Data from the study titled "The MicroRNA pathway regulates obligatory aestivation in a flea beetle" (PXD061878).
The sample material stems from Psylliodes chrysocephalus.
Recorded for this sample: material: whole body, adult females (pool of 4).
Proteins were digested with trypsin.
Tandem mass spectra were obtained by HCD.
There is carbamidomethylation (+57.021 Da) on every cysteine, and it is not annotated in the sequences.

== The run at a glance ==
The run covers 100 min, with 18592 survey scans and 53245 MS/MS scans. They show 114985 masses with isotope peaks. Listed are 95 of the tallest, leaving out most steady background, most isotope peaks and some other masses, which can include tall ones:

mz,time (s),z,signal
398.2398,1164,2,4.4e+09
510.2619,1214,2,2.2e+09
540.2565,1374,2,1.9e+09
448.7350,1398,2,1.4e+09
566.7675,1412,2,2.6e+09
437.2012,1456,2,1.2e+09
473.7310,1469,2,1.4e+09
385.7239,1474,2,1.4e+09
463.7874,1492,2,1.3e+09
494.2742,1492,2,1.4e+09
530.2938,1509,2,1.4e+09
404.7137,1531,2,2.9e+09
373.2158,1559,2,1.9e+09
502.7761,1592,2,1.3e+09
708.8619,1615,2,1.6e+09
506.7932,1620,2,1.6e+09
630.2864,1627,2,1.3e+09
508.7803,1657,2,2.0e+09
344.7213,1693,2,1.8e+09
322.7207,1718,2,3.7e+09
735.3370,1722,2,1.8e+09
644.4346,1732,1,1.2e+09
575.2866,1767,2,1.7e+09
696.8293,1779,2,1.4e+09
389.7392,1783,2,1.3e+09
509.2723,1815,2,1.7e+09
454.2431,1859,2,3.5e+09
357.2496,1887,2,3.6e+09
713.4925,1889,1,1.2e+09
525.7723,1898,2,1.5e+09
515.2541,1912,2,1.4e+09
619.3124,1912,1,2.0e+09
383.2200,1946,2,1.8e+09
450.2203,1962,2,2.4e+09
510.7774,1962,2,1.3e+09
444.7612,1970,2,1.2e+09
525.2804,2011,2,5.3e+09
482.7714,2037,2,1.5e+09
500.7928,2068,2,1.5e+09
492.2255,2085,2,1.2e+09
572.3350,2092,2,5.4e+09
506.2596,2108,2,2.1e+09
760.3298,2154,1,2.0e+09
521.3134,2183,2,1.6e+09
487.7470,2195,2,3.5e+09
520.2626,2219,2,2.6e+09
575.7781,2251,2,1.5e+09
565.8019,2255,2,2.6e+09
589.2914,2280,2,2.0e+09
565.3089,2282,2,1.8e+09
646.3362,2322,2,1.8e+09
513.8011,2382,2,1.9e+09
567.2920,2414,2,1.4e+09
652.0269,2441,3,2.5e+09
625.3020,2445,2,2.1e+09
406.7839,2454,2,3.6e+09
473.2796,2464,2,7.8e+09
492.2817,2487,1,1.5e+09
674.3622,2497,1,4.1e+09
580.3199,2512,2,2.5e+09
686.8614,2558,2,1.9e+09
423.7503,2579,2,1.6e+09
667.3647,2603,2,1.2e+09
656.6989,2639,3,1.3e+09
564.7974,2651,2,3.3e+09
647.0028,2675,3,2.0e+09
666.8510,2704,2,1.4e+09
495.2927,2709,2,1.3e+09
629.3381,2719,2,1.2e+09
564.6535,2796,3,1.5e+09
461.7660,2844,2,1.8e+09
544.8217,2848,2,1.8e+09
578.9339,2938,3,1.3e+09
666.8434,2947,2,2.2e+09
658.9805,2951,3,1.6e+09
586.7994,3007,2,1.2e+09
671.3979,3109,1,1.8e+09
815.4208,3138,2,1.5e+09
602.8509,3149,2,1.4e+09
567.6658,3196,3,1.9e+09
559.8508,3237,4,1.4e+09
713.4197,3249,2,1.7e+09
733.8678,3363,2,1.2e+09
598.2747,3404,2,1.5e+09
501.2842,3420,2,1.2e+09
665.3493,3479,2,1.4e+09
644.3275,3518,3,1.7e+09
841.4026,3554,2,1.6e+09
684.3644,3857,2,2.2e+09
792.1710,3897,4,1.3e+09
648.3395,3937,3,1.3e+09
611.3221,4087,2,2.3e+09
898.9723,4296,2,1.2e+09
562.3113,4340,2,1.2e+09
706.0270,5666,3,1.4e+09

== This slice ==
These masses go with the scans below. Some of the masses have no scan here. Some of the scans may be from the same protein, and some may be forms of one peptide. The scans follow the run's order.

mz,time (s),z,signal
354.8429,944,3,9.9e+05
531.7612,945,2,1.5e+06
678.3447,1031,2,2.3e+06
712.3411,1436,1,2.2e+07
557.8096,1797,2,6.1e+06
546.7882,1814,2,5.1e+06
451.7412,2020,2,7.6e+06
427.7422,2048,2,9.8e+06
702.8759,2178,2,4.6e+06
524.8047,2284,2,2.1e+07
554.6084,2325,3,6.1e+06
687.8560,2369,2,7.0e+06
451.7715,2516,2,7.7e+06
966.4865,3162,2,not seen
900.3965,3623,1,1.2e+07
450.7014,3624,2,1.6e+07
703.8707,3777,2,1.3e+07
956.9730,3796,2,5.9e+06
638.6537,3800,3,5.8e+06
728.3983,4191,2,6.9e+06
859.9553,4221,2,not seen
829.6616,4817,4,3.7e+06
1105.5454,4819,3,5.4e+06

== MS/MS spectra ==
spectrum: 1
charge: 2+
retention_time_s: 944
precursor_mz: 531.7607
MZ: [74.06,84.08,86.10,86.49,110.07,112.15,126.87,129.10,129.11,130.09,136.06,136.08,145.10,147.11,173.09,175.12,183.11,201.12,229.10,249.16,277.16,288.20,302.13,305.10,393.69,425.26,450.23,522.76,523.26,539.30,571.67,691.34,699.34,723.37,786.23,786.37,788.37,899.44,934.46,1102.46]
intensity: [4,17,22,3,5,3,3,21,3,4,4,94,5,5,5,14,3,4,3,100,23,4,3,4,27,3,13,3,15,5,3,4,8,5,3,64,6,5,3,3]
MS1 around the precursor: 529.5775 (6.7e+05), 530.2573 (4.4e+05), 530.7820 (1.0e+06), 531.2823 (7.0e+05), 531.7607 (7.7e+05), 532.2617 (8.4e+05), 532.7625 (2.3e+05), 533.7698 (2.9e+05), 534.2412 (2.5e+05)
Match: YLSCNHIR (almost certain, 99%)
From: Lipase domain-containing protein (PSYICH_LOCUS15414, A0A9P0GN48)
Interpreted peaks: {"imm L/I": 86.10, "imm H": 110.07, "imm Y": 136.08, "y1": 175.12, "a2": 249.16, "b2": 277.16, "y2": 288.20, "y6++": 393.69, "y3": 425.26, "y7++": 450.23, "parent-H2O++": 522.76, "parent-NH3++": 523.26, "y4": 539.30, "y5": 699.34, "y6": 786.37, "y7": 899.44}

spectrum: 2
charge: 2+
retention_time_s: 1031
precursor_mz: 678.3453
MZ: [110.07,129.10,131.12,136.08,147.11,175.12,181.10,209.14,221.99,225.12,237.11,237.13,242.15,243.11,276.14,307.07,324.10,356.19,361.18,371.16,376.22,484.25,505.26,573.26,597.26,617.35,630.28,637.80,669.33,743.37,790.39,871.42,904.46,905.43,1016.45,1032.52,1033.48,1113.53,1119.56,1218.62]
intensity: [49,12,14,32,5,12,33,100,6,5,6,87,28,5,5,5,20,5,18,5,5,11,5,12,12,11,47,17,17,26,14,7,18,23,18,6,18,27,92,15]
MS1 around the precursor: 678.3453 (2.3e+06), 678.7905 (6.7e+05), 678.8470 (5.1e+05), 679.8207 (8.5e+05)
Match: HVSQGMVGQVSAR (almost certain, 99%)
From: RuvB-like helicase (PSYICH_LOCUS12951, A0A9P0GEB5)
Interpreted peaks: {"imm H": 110.07, "y1": 175.12, "a2": 209.14, "b2": 237.13, "b7-H2O++": 361.18, "parent-H2O++": 669.33, "y9": 904.46, "y10": 1032.52, "y11": 1119.56, "y12": 1218.62}

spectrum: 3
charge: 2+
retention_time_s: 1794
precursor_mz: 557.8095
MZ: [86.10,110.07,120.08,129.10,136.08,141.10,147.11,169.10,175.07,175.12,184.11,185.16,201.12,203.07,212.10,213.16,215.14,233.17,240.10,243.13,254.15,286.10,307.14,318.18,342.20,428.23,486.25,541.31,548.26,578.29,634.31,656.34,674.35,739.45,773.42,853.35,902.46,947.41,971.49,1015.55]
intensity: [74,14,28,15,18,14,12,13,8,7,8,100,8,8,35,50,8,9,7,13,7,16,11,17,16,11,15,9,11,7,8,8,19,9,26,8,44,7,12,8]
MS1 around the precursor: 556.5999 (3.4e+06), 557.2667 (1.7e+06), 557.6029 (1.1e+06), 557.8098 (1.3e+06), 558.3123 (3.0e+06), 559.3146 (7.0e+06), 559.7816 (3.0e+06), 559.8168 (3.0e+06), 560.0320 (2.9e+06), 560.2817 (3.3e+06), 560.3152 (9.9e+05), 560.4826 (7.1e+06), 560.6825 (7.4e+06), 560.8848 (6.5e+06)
Match: VIEDRRGGGR (less likely, 30%)
From: RRM domain-containing protein (PSYICH_LOCUS8262, A0A9P0CZB1), if the peptide is right
Interpreted peaks: {"imm L/I": 86.10, "y1": 175.12, "a2": 185.16, "b2": 213.16, "y5-NH3++": 243.13, "b3": 342.20, "y7": 773.42, "y8": 902.46, "y9": 1015.55}

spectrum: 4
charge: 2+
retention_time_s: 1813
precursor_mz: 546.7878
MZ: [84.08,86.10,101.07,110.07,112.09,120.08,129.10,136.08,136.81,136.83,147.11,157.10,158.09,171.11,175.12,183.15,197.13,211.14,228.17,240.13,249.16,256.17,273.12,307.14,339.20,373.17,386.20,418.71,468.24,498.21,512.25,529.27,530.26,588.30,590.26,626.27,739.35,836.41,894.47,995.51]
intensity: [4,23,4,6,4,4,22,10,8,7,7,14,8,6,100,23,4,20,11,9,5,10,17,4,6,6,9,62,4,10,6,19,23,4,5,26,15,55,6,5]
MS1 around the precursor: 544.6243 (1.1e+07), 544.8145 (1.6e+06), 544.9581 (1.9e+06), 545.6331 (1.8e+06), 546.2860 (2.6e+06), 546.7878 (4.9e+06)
Match: VGVPLQYCR selected as M+1 (almost certain, 99%)
From: Ig-like domain-containing protein (PSYICH_LOCUS14479, A0A9P0D8U2)
Interpreted peaks: {"imm L/I": 86.10, "imm Q": 101.07, "imm R-NH3": 112.09, "a2": 129.10, "imm Y": 136.08, "b2": 157.10, "y1-NH3": 158.09, "y1": 175.12, "int(PL-CO)": 183.15, "int(VP)": 197.13, "int(PL)": 211.14, "a3": 228.17, "b3": 256.17, "int(PLQ)": 339.20, "y6++": 418.71, "y7++": 468.24, "y3": 498.21, "y4": 626.27, "y5": 739.35, "y6": 836.41}

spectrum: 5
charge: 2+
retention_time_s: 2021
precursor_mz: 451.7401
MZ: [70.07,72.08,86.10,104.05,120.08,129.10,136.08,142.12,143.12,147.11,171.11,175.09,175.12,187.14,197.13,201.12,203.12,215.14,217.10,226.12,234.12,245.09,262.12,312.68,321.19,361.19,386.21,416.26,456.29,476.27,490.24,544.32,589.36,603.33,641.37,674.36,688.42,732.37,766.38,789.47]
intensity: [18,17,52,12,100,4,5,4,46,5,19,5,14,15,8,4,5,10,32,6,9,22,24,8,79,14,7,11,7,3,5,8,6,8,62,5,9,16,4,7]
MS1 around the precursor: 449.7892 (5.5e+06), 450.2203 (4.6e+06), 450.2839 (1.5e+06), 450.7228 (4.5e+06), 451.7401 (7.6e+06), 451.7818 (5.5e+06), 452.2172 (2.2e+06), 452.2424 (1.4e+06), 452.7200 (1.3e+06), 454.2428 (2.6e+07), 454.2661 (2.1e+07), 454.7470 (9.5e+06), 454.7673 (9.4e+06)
Match: AVELEWR (almost certain, 99%)
From: Lipase domain-containing protein (PSYICH_LOCUS15414, A0A9P0GN48)
Interpreted peaks: {"imm V": 72.08, "imm L/I": 86.10, "a2": 143.12, "b2": 171.11, "y1": 175.12, "y3": 490.24, "y4": 603.33, "y5": 732.37}

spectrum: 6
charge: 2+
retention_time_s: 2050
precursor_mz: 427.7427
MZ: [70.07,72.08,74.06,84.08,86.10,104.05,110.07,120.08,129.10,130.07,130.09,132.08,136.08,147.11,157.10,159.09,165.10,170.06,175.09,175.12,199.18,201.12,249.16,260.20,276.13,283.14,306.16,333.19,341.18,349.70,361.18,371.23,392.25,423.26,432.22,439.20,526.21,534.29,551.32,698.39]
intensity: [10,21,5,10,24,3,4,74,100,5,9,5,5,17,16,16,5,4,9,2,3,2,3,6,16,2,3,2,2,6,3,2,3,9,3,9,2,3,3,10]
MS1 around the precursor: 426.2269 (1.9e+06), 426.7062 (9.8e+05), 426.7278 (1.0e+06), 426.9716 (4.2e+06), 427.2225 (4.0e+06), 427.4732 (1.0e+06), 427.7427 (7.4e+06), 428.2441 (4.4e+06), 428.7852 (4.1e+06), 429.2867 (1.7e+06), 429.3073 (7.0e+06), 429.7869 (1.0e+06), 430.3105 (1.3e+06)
Match: GVFQYIK (almost certain, 99%)
From: Lipase domain-containing protein (PSYICH_LOCUS15414, A0A9P0GN48)
Interpreted peaks: {"imm V": 72.08, "imm K-NH3": 84.08, "imm L/I": 86.10, "imm F": 120.08, "a2": 129.10, "y1-NH3": 130.09, "imm Y": 136.08, "y1": 147.11, "b2": 157.10, "y2": 260.20, "int(FQ)": 276.13, "y5-NH3++": 341.18, "y5++": 349.70, "y3": 423.26, "b4": 432.22, "int(FQY)": 439.20, "y4-NH3": 534.29, "y4": 551.32, "y5": 698.39}

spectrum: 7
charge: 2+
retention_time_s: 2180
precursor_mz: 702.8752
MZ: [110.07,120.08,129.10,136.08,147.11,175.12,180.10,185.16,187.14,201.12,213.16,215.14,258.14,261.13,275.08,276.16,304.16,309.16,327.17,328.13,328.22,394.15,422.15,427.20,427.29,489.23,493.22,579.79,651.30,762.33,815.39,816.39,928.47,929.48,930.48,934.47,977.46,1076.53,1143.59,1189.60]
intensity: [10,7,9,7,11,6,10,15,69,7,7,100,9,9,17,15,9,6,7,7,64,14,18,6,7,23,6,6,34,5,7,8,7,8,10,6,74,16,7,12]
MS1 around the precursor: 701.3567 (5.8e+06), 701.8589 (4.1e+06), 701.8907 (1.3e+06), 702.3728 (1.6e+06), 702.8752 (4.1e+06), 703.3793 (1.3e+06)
Match: TIIVPTQPYDEK selected as M+1 (almost certain, 99%)
From: RuvB-like helicase (PSYICH_LOCUS12951, A0A9P0GEB5)
Interpreted peaks: {"y1-H2O": 129.10, "imm Y": 136.08, "y1": 147.11, "int(IV-CO)": 185.16, "a2": 187.14, "int(IV)": 213.16, "b2": 215.14, "y2-H2O": 258.14, "y2": 276.16, "int(PTQ-H2O)": 309.16, "int(PTQ)": 327.17, "b3": 328.22, "b4": 427.29, "y8++": 489.23, "y5": 651.30, "y6-NH3": 762.33, "y8": 977.46, "y9": 1076.53, "y10": 1189.60}

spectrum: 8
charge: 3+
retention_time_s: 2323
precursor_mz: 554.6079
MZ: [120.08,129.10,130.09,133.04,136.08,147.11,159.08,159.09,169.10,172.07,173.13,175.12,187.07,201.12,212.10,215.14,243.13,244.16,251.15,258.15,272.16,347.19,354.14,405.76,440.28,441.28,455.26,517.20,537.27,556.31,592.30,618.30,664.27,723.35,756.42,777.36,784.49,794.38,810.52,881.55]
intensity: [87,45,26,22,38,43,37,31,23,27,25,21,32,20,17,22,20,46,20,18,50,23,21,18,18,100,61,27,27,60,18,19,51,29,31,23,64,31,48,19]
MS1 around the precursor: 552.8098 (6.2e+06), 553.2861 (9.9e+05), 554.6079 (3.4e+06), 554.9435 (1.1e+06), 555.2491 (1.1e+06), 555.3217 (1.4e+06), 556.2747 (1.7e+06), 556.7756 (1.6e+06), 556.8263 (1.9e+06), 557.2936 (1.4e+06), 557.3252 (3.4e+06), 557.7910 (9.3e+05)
Match: SHEYFLESITPNPK (highly likely, 90%)
From: Lipase domain-containing protein (PSYICH_LOCUS15414, A0A9P0GN48)
Interpreted peaks: {"imm F": 120.08, "y1-H2O": 129.10, "y1-NH3": 130.09, "imm Y": 136.08, "y1": 147.11, "y2": 244.16, "b3": 354.14, "y4": 455.26, "b4": 517.20, "y5": 556.31, "b5": 664.27, "y7": 756.42, "b6": 777.36}

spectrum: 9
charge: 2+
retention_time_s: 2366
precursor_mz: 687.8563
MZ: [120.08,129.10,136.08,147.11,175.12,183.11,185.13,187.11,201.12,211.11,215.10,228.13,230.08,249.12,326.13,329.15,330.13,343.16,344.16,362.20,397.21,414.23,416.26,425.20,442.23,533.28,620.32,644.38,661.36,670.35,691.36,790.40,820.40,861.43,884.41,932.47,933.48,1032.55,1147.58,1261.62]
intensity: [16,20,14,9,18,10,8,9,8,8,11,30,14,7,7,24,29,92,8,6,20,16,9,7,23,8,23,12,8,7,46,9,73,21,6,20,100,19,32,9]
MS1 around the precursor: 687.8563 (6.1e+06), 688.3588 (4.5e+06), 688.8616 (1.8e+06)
Match: INDVLEASCVVR (almost certain, 99%)
From: Ig-like domain-containing protein (PSYICH_LOCUS14479, A0A9P0D8U2)
Interpreted peaks: {"y1": 175.12, "b2-NH3": 211.11, "b2": 228.13, "int(ND)": 230.08, "b3-NH3": 326.13, "int(NDV)": 329.15, "b3": 343.16, "a4": 414.23, "b4-NH3": 425.20, "b4": 442.23, "y4": 533.28, "y5": 620.32, "y6": 691.36, "y7": 820.40, "y8": 933.48, "y9": 1032.55, "y10": 1147.58, "y11": 1261.62}
Further peaks fit a co-eluting peptide: VDDLAAELDASQK, 2+, precursor 687.84. Ions: y1 147.11, b2 215.10, b3 330.13, y3 362.20, y7 790.40, y8 861.43, y9 932.47

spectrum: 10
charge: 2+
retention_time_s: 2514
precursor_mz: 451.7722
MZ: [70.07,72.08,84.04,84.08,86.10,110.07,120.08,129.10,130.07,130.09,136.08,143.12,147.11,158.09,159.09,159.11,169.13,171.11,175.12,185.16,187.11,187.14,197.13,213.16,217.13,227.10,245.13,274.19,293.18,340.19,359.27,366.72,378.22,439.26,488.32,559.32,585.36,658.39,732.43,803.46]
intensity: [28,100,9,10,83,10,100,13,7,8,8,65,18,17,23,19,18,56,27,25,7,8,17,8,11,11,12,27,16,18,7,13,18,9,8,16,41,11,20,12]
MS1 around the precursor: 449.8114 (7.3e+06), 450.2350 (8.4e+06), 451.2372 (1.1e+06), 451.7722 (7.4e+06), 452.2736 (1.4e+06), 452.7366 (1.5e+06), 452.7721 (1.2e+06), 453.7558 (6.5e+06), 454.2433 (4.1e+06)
Match: VAFPELVK (almost certain, 99%)
From: GDP-mannose 4,6-dehydratase (PSYICH_LOCUS6972, A0A9P0GD18)
Interpreted peaks: {"imm P": 70.07, "imm V": 72.08, "imm E-H2O": 84.04, "imm K-NH3": 84.08, "imm L/I": 86.10, "imm F": 120.08, "y1-H2O": 129.10, "y1-NH3": 130.09, "a2": 143.12, "y1": 147.11, "b2": 171.11, "int(LV-CO)": 185.16, "int(LV)": 213.16, "int(FP-CO)": 217.13, "int(PE)": 227.10, "int(FP)": 245.13, "y5++": 293.18, "int(PEL)": 340.19, "y3": 359.27, "y6++": 366.72, "int(PELV)": 439.26, "y5": 585.36, "y6": 732.43, "y7": 803.46}

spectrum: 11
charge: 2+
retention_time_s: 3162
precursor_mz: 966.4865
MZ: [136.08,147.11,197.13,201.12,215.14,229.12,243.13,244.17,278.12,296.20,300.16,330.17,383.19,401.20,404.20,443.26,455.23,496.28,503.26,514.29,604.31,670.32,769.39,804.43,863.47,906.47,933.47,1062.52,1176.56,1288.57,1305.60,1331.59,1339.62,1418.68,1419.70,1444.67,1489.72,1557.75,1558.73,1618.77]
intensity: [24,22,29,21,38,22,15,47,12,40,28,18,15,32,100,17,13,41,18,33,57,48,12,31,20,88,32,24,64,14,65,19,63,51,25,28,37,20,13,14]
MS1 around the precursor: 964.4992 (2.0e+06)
Match: ITVEALENEESITVCPK (almost certain, 99%)
From: Lipase domain-containing protein (PSYICH_LOCUS15414, A0A9P0GN48)
Interpreted peaks: {"y1": 147.11, "b2-H2O": 197.13, "int(TV)": 201.12, "b2": 215.14, "int(VE)": 229.12, "int(LE)": 243.13, "y2": 244.17, "b3-H2O": 296.20, "int(VEA)": 300.16, "int(TVE)": 330.17, "int(TVEA)": 401.20, "y3": 404.20, "b5-H2O": 496.28, "y4": 503.26, "b5": 514.29, "y5": 604.31, "y7": 804.43, "y8": 933.47, "y9": 1062.52, "y10": 1176.56, "y11-NH3": 1288.57, "y11": 1305.60, "y12": 1418.68, "y13": 1489.72, "y14": 1618.77}

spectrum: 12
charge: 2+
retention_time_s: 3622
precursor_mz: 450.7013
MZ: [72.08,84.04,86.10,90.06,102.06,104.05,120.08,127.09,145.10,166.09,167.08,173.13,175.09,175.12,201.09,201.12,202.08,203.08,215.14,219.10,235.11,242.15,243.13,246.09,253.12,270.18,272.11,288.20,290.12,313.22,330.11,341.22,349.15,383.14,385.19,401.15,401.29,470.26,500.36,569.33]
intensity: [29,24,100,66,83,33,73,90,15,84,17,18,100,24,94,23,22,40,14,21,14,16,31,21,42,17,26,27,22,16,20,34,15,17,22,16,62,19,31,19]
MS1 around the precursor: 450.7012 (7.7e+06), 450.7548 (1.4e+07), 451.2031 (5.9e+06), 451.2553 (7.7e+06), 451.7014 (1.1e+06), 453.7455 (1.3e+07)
Match: AMSIMNSF (highly likely, 95%)
From: Histone H2B (PSYICH_LOCUS11340, A0A9P0D4R6)
Interpreted peaks: {"imm L/I": 86.10, "imm M": 104.05, "imm F": 120.08, "y1": 166.09, "a2": 175.09, "b2": 203.08, "y2-H2O": 235.11, "y2": 253.12, "b3-H2O": 272.11, "b3": 290.12, "y3-H2O": 349.15, "b4-H2O": 385.19}

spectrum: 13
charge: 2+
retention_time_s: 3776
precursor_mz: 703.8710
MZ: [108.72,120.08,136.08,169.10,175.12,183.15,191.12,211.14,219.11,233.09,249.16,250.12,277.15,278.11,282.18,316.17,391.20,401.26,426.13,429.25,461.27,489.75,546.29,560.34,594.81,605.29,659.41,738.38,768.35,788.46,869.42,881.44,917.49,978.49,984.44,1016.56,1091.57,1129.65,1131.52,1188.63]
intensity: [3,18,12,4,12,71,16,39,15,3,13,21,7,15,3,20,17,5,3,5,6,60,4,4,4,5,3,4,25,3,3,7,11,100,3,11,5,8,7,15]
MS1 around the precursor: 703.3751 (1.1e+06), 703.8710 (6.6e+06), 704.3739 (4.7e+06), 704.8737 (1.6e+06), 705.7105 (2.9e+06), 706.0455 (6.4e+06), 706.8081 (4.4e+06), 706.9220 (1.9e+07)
Match: FAPLPIYDSLDR (almost certain, 99%)
From: Ig-like domain-containing protein (PSYICH_LOCUS14479, A0A9P0D8U2)
Interpreted peaks: {"imm F": 120.08, "imm Y": 136.08, "int(AP)": 169.10, "y1": 175.12, "int(PL-CO)": 183.15, "a2": 191.12, "int(PL)": 211.14, "b2": 219.11, "int(IY-CO)": 249.16, "int(IY)": 277.15, "int(APL)": 282.18, "b3": 316.17, "a4": 401.26, "b4": 429.25, "y8++": 489.75, "y9++": 546.29, "y10++": 594.81, "y5": 605.29, "y6": 768.35, "y7": 881.44, "y8": 978.49, "y9": 1091.57, "y10": 1188.63}

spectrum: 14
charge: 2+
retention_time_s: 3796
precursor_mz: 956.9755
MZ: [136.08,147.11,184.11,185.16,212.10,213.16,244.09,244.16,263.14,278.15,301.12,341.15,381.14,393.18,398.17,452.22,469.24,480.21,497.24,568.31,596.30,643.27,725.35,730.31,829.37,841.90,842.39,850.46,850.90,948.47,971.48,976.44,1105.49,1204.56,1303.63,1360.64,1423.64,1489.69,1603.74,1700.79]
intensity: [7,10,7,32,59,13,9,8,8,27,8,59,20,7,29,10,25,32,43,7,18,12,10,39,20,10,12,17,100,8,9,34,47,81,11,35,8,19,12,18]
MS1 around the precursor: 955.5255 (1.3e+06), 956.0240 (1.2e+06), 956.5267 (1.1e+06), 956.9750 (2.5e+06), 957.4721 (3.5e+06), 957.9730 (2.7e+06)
Match: LVPNEGVVEFVSYSDMK (almost certain, 99%)
From: RRM domain-containing protein (PSYICH_LOCUS8262, A0A9P0CZB1)
Interpreted peaks: {"imm Y": 136.08, "y1": 147.11, "int(PN-CO)": 184.11, "a2": 185.16, "int(PN)": 212.10, "b2": 213.16, "int(NE)": 244.09, "y2": 278.15, "int(NEG)": 301.12, "int(PNE)": 341.15, "y3": 393.18, "int(PNEG)": 398.17, "y4": 480.21, "int(PNEGV)": 497.24, "int(PNEGVV)": 596.30, "y5": 643.27, "y6": 730.31, "y7": 829.37, "y15-H2O++": 841.90, "y15-NH3++": 842.39, "y15++": 850.90, "y8": 976.44, "y9": 1105.49, "y10": 1204.56, "y11": 1303.63, "y12": 1360.64, "y13": 1489.69, "y14": 1603.74, "y15": 1700.79}

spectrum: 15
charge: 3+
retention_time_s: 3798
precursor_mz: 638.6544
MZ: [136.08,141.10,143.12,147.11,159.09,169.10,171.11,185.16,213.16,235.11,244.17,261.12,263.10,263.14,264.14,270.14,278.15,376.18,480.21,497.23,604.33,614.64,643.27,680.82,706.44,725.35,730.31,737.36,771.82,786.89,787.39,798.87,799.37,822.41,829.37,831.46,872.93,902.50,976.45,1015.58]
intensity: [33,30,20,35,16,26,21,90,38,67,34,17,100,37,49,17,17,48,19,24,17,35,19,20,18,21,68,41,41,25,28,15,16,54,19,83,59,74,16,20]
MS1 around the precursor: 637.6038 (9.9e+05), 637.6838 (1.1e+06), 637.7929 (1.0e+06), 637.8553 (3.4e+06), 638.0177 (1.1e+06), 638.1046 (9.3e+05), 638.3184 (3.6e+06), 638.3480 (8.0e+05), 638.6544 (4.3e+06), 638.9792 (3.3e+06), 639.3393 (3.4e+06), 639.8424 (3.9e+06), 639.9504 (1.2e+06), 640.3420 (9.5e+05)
Match: LVPNEGVVEFVSYSDMK selected as M+1 (almost certain, 98%)
From: RRM domain-containing protein (PSYICH_LOCUS8262, A0A9P0CZB1)
Interpreted peaks: {"imm Y": 136.08, "y1": 147.11, "a2": 185.16, "b2": 213.16, "y2-NH3": 261.12, "y2": 278.15, "int(VEF)": 376.18, "y4": 480.21, "int(PNEGV)": 497.23, "y5": 643.27, "y12++": 680.82, "y6": 730.31, "y7": 829.37, "y8": 976.45}

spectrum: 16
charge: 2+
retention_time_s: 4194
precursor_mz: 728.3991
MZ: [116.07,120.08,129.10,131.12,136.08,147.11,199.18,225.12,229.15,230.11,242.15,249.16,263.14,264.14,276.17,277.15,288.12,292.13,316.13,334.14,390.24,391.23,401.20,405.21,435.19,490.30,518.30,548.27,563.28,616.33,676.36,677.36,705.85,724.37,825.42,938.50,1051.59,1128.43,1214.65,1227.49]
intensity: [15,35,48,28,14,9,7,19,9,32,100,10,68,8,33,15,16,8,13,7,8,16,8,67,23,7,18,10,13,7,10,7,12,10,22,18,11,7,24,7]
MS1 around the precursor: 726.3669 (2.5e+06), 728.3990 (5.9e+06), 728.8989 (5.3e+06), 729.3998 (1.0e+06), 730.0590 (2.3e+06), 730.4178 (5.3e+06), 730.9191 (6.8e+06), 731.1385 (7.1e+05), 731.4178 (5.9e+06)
Match: IQYLITGEFKPF (almost certain, 99%)
From: Lipase domain-containing protein (PSYICH_LOCUS15414, A0A9P0GN48)
Interpreted peaks: {"imm F": 120.08, "imm Y": 136.08, "b2-NH3": 225.12, "b2": 242.15, "int(YL-CO)": 249.16, "y2": 263.14, "int(FK)": 276.17, "int(YL)": 277.15, "int(TGE)": 288.12, "int(QY)": 292.13, "int(GEF-H2O)": 316.13, "int(GEF)": 334.14, "int(YLI)": 390.24, "y3": 391.23, "int(ITGE)": 401.20, "b3": 405.21, "int(TGEF)": 435.19, "a4": 490.30, "b4": 518.30, "y6": 724.37, "y7": 825.42, "y8": 938.50, "y9": 1051.59, "y10": 1214.65}

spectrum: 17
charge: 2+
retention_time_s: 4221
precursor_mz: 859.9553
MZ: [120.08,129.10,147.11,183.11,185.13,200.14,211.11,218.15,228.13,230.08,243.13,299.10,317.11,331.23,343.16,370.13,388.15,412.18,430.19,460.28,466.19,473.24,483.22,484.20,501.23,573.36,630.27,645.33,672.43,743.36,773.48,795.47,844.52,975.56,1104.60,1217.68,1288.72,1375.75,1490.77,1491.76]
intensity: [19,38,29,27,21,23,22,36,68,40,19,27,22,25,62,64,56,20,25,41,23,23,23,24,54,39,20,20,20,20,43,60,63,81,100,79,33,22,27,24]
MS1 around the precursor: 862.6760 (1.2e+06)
Match: INDSALEMATVIEIAK selected as M+1 (almost certain, 99%)
From: Ig-like domain-containing protein (PSYICH_LOCUS14479, A0A9P0D8U2)
Interpreted peaks: {"y1-H2O": 129.10, "y1": 147.11, "int(AL)": 185.13, "a2": 200.14, "b2-NH3": 211.11, "y2": 218.15, "b2": 228.13, "int(ND)": 230.08, "int(LE)": 243.13, "int(NDS-H2O)": 299.10, "int(NDS)": 317.11, "y3": 331.23, "b3": 343.16, "int(NDSA)": 388.15, "b4-H2O": 412.18, "b4": 430.19, "y4": 460.28, "a5": 473.24, "b5-H2O": 483.22, "b5-NH3": 484.20, "b5": 501.23, "y5": 573.36, "y6": 672.43, "b7": 743.36, "y7": 773.48, "y8": 844.52, "y9": 975.56, "y10": 1104.60, "y11": 1217.68, "y12": 1288.72, "y13": 1375.75, "y14": 1490.77}

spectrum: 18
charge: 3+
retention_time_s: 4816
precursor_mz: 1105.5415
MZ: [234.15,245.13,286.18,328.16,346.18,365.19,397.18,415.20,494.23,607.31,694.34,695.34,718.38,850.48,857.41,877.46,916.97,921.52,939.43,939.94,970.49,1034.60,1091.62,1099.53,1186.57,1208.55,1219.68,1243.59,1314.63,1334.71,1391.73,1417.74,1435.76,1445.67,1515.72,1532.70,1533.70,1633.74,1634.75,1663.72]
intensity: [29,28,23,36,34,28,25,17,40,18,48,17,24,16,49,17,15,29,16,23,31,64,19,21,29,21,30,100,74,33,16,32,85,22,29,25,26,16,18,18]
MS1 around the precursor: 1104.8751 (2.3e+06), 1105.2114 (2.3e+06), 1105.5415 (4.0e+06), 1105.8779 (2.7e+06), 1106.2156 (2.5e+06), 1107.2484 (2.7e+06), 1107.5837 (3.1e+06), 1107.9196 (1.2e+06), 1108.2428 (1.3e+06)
Match: TAIATALAHALGQDTPFTSMAGSEIYSLEMSK selected as M+2 (almost certain, 99%)
From: RuvB-like helicase (PSYICH_LOCUS12951, A0A9P0GEB5)
Interpreted peaks: {"y2": 234.15, "int(PF)": 245.13, "b3": 286.18, "int(TPF-H2O)": 328.16, "int(TPF)": 346.18, "y3": 365.19, "y4": 494.23, "y5": 607.31, "y6": 694.34, "b15++": 718.38, "b9": 850.48, "y7": 857.41, "b10": 921.52, "y17++": 939.43, "y17++ isotope": 939.94, "y8": 970.49, "b11": 1034.60, "b12": 1091.62, "y9": 1099.53, "y10": 1186.57, "b13": 1219.68, "y11": 1243.59, "y12": 1314.63, "b14": 1334.71, "b15-H2O": 1417.74, "b15": 1435.76, "y13": 1445.67, "y14": 1532.70, "y14 isotope": 1533.70, "y15": 1633.74, "y15 isotope": 1634.75}

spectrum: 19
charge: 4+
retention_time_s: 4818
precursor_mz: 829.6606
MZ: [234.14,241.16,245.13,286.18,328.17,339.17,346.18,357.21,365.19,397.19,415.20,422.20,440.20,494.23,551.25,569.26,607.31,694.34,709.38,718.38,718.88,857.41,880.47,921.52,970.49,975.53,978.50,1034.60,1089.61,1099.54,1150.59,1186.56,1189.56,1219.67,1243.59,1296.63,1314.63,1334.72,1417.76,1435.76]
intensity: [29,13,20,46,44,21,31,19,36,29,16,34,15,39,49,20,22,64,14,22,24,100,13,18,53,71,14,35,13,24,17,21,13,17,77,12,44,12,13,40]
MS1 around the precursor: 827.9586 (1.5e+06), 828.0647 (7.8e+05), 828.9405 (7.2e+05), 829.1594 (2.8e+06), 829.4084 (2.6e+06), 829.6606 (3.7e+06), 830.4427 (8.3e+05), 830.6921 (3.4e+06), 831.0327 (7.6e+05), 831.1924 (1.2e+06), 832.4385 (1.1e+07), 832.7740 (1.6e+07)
Match: TAIATALAHALGQDTPFTSMAGSEIYSLEMSK selected as M+3 (almost certain, 99%)
From: RuvB-like helicase (PSYICH_LOCUS12951, A0A9P0GEB5)
Interpreted peaks: {"y2": 234.14, "int(PF)": 245.13, "b3": 286.18, "int(TPF-H2O)": 328.17, "y6-NH3++": 339.17, "int(TPF)": 346.18, "b4": 357.21, "y3": 365.19, "y4": 494.23, "y5": 607.31, "y6": 694.34, "b15-H2O++": 709.38, "b15++": 718.38, "b15++ isotope": 718.88, "y7": 857.41, "b10": 921.52, "y8": 970.49, "b11": 1034.60, "y9": 1099.54, "y10": 1186.56, "b13": 1219.67, "y11": 1243.59, "y12": 1314.63, "b14": 1334.72, "b15-H2O": 1417.76, "b15": 1435.76}

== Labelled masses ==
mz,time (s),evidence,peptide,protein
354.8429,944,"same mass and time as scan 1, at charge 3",YLSCNHIR,Lipase domain-containing protein (A0A9P0GN48)
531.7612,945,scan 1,YLSCNHIR,Lipase domain-containing protein (A0A9P0GN48)
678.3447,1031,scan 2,HVSQGMVGQVSAR,RuvB-like helicase (A0A9P0GEB5)
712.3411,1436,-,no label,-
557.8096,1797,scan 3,VIEDRRGGGR (only a guess),"RRM domain-containing protein (A0A9P0CZB1), if the peptide is right"
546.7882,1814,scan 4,VGVPLQYCR selected as M+1,Ig-like domain-containing protein (A0A9P0D8U2)
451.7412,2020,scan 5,AVELEWR,Lipase domain-containing protein (A0A9P0GN48)
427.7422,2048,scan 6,GVFQYIK,Lipase domain-containing protein (A0A9P0GN48)
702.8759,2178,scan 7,TIIVPTQPYDEK selected as M+1,RuvB-like helicase (A0A9P0GEB5)
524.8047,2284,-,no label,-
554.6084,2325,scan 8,SHEYFLESITPNPK,Lipase domain-containing protein (A0A9P0GN48)
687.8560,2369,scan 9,INDVLEASCVVR,Ig-like domain-containing protein (A0A9P0D8U2)
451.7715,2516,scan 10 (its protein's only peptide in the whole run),VAFPELVK,"GDP-mannose 4,6-dehydratase (A0A9P0GD18) (rests on one peptide)"
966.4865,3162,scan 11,ITVEALENEESITVCPK,Lipase domain-containing protein (A0A9P0GN48)
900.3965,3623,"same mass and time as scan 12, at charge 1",AMSIMNSF,Histone H2B (A0A9P0D4R6)
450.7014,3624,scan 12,AMSIMNSF,Histone H2B (A0A9P0D4R6)
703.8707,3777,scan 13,FAPLPIYDSLDR,Ig-like domain-containing protein (A0A9P0D8U2)
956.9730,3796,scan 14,LVPNEGVVEFVSYSDMK,RRM domain-containing protein (A0A9P0CZB1)
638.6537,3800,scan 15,LVPNEGVVEFVSYSDMK selected as M+1,RRM domain-containing protein (A0A9P0CZB1)
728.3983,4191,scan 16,IQYLITGEFKPF,Lipase domain-containing protein (A0A9P0GN48)
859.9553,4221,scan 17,INDSALEMATVIEIAK selected as M+1,Ig-like domain-containing protein (A0A9P0D8U2)
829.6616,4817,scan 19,TAIATALAHALGQDTPFTSMAGSEIYSLEMSK selected as M+3,RuvB-like helicase (A0A9P0GEB5)
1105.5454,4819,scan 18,TAIATALAHALGQDTPFTSMAGSEIYSLEMSK selected as M+2,RuvB-like helicase (A0A9P0GEB5)

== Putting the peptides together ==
- Scans 1, 5, 6, 8, 11 and 16: 6 peptides of Lipase domain-containing protein (PSYICH_LOCUS15414, A0A9P0GN48). These scans cover residues 294-300, 313-334, 388-399, 471-477 and 501-517 of its 538 residues.
- Scans 2, 7, 18 and 19: 3 peptides of RuvB-like helicase (PSYICH_LOCUS12951, A0A9P0GEB5). These scans cover residues 40-52, 83-114 and 353-364 of its 465 residues.
- Scans 4, 9, 13 and 17: 4 peptides of Ig-like domain-containing protein (PSYICH_LOCUS14479, A0A9P0D8U2). These scans cover residues 27-35, 127-138, 155-170 and 217-228 of its 479 residues.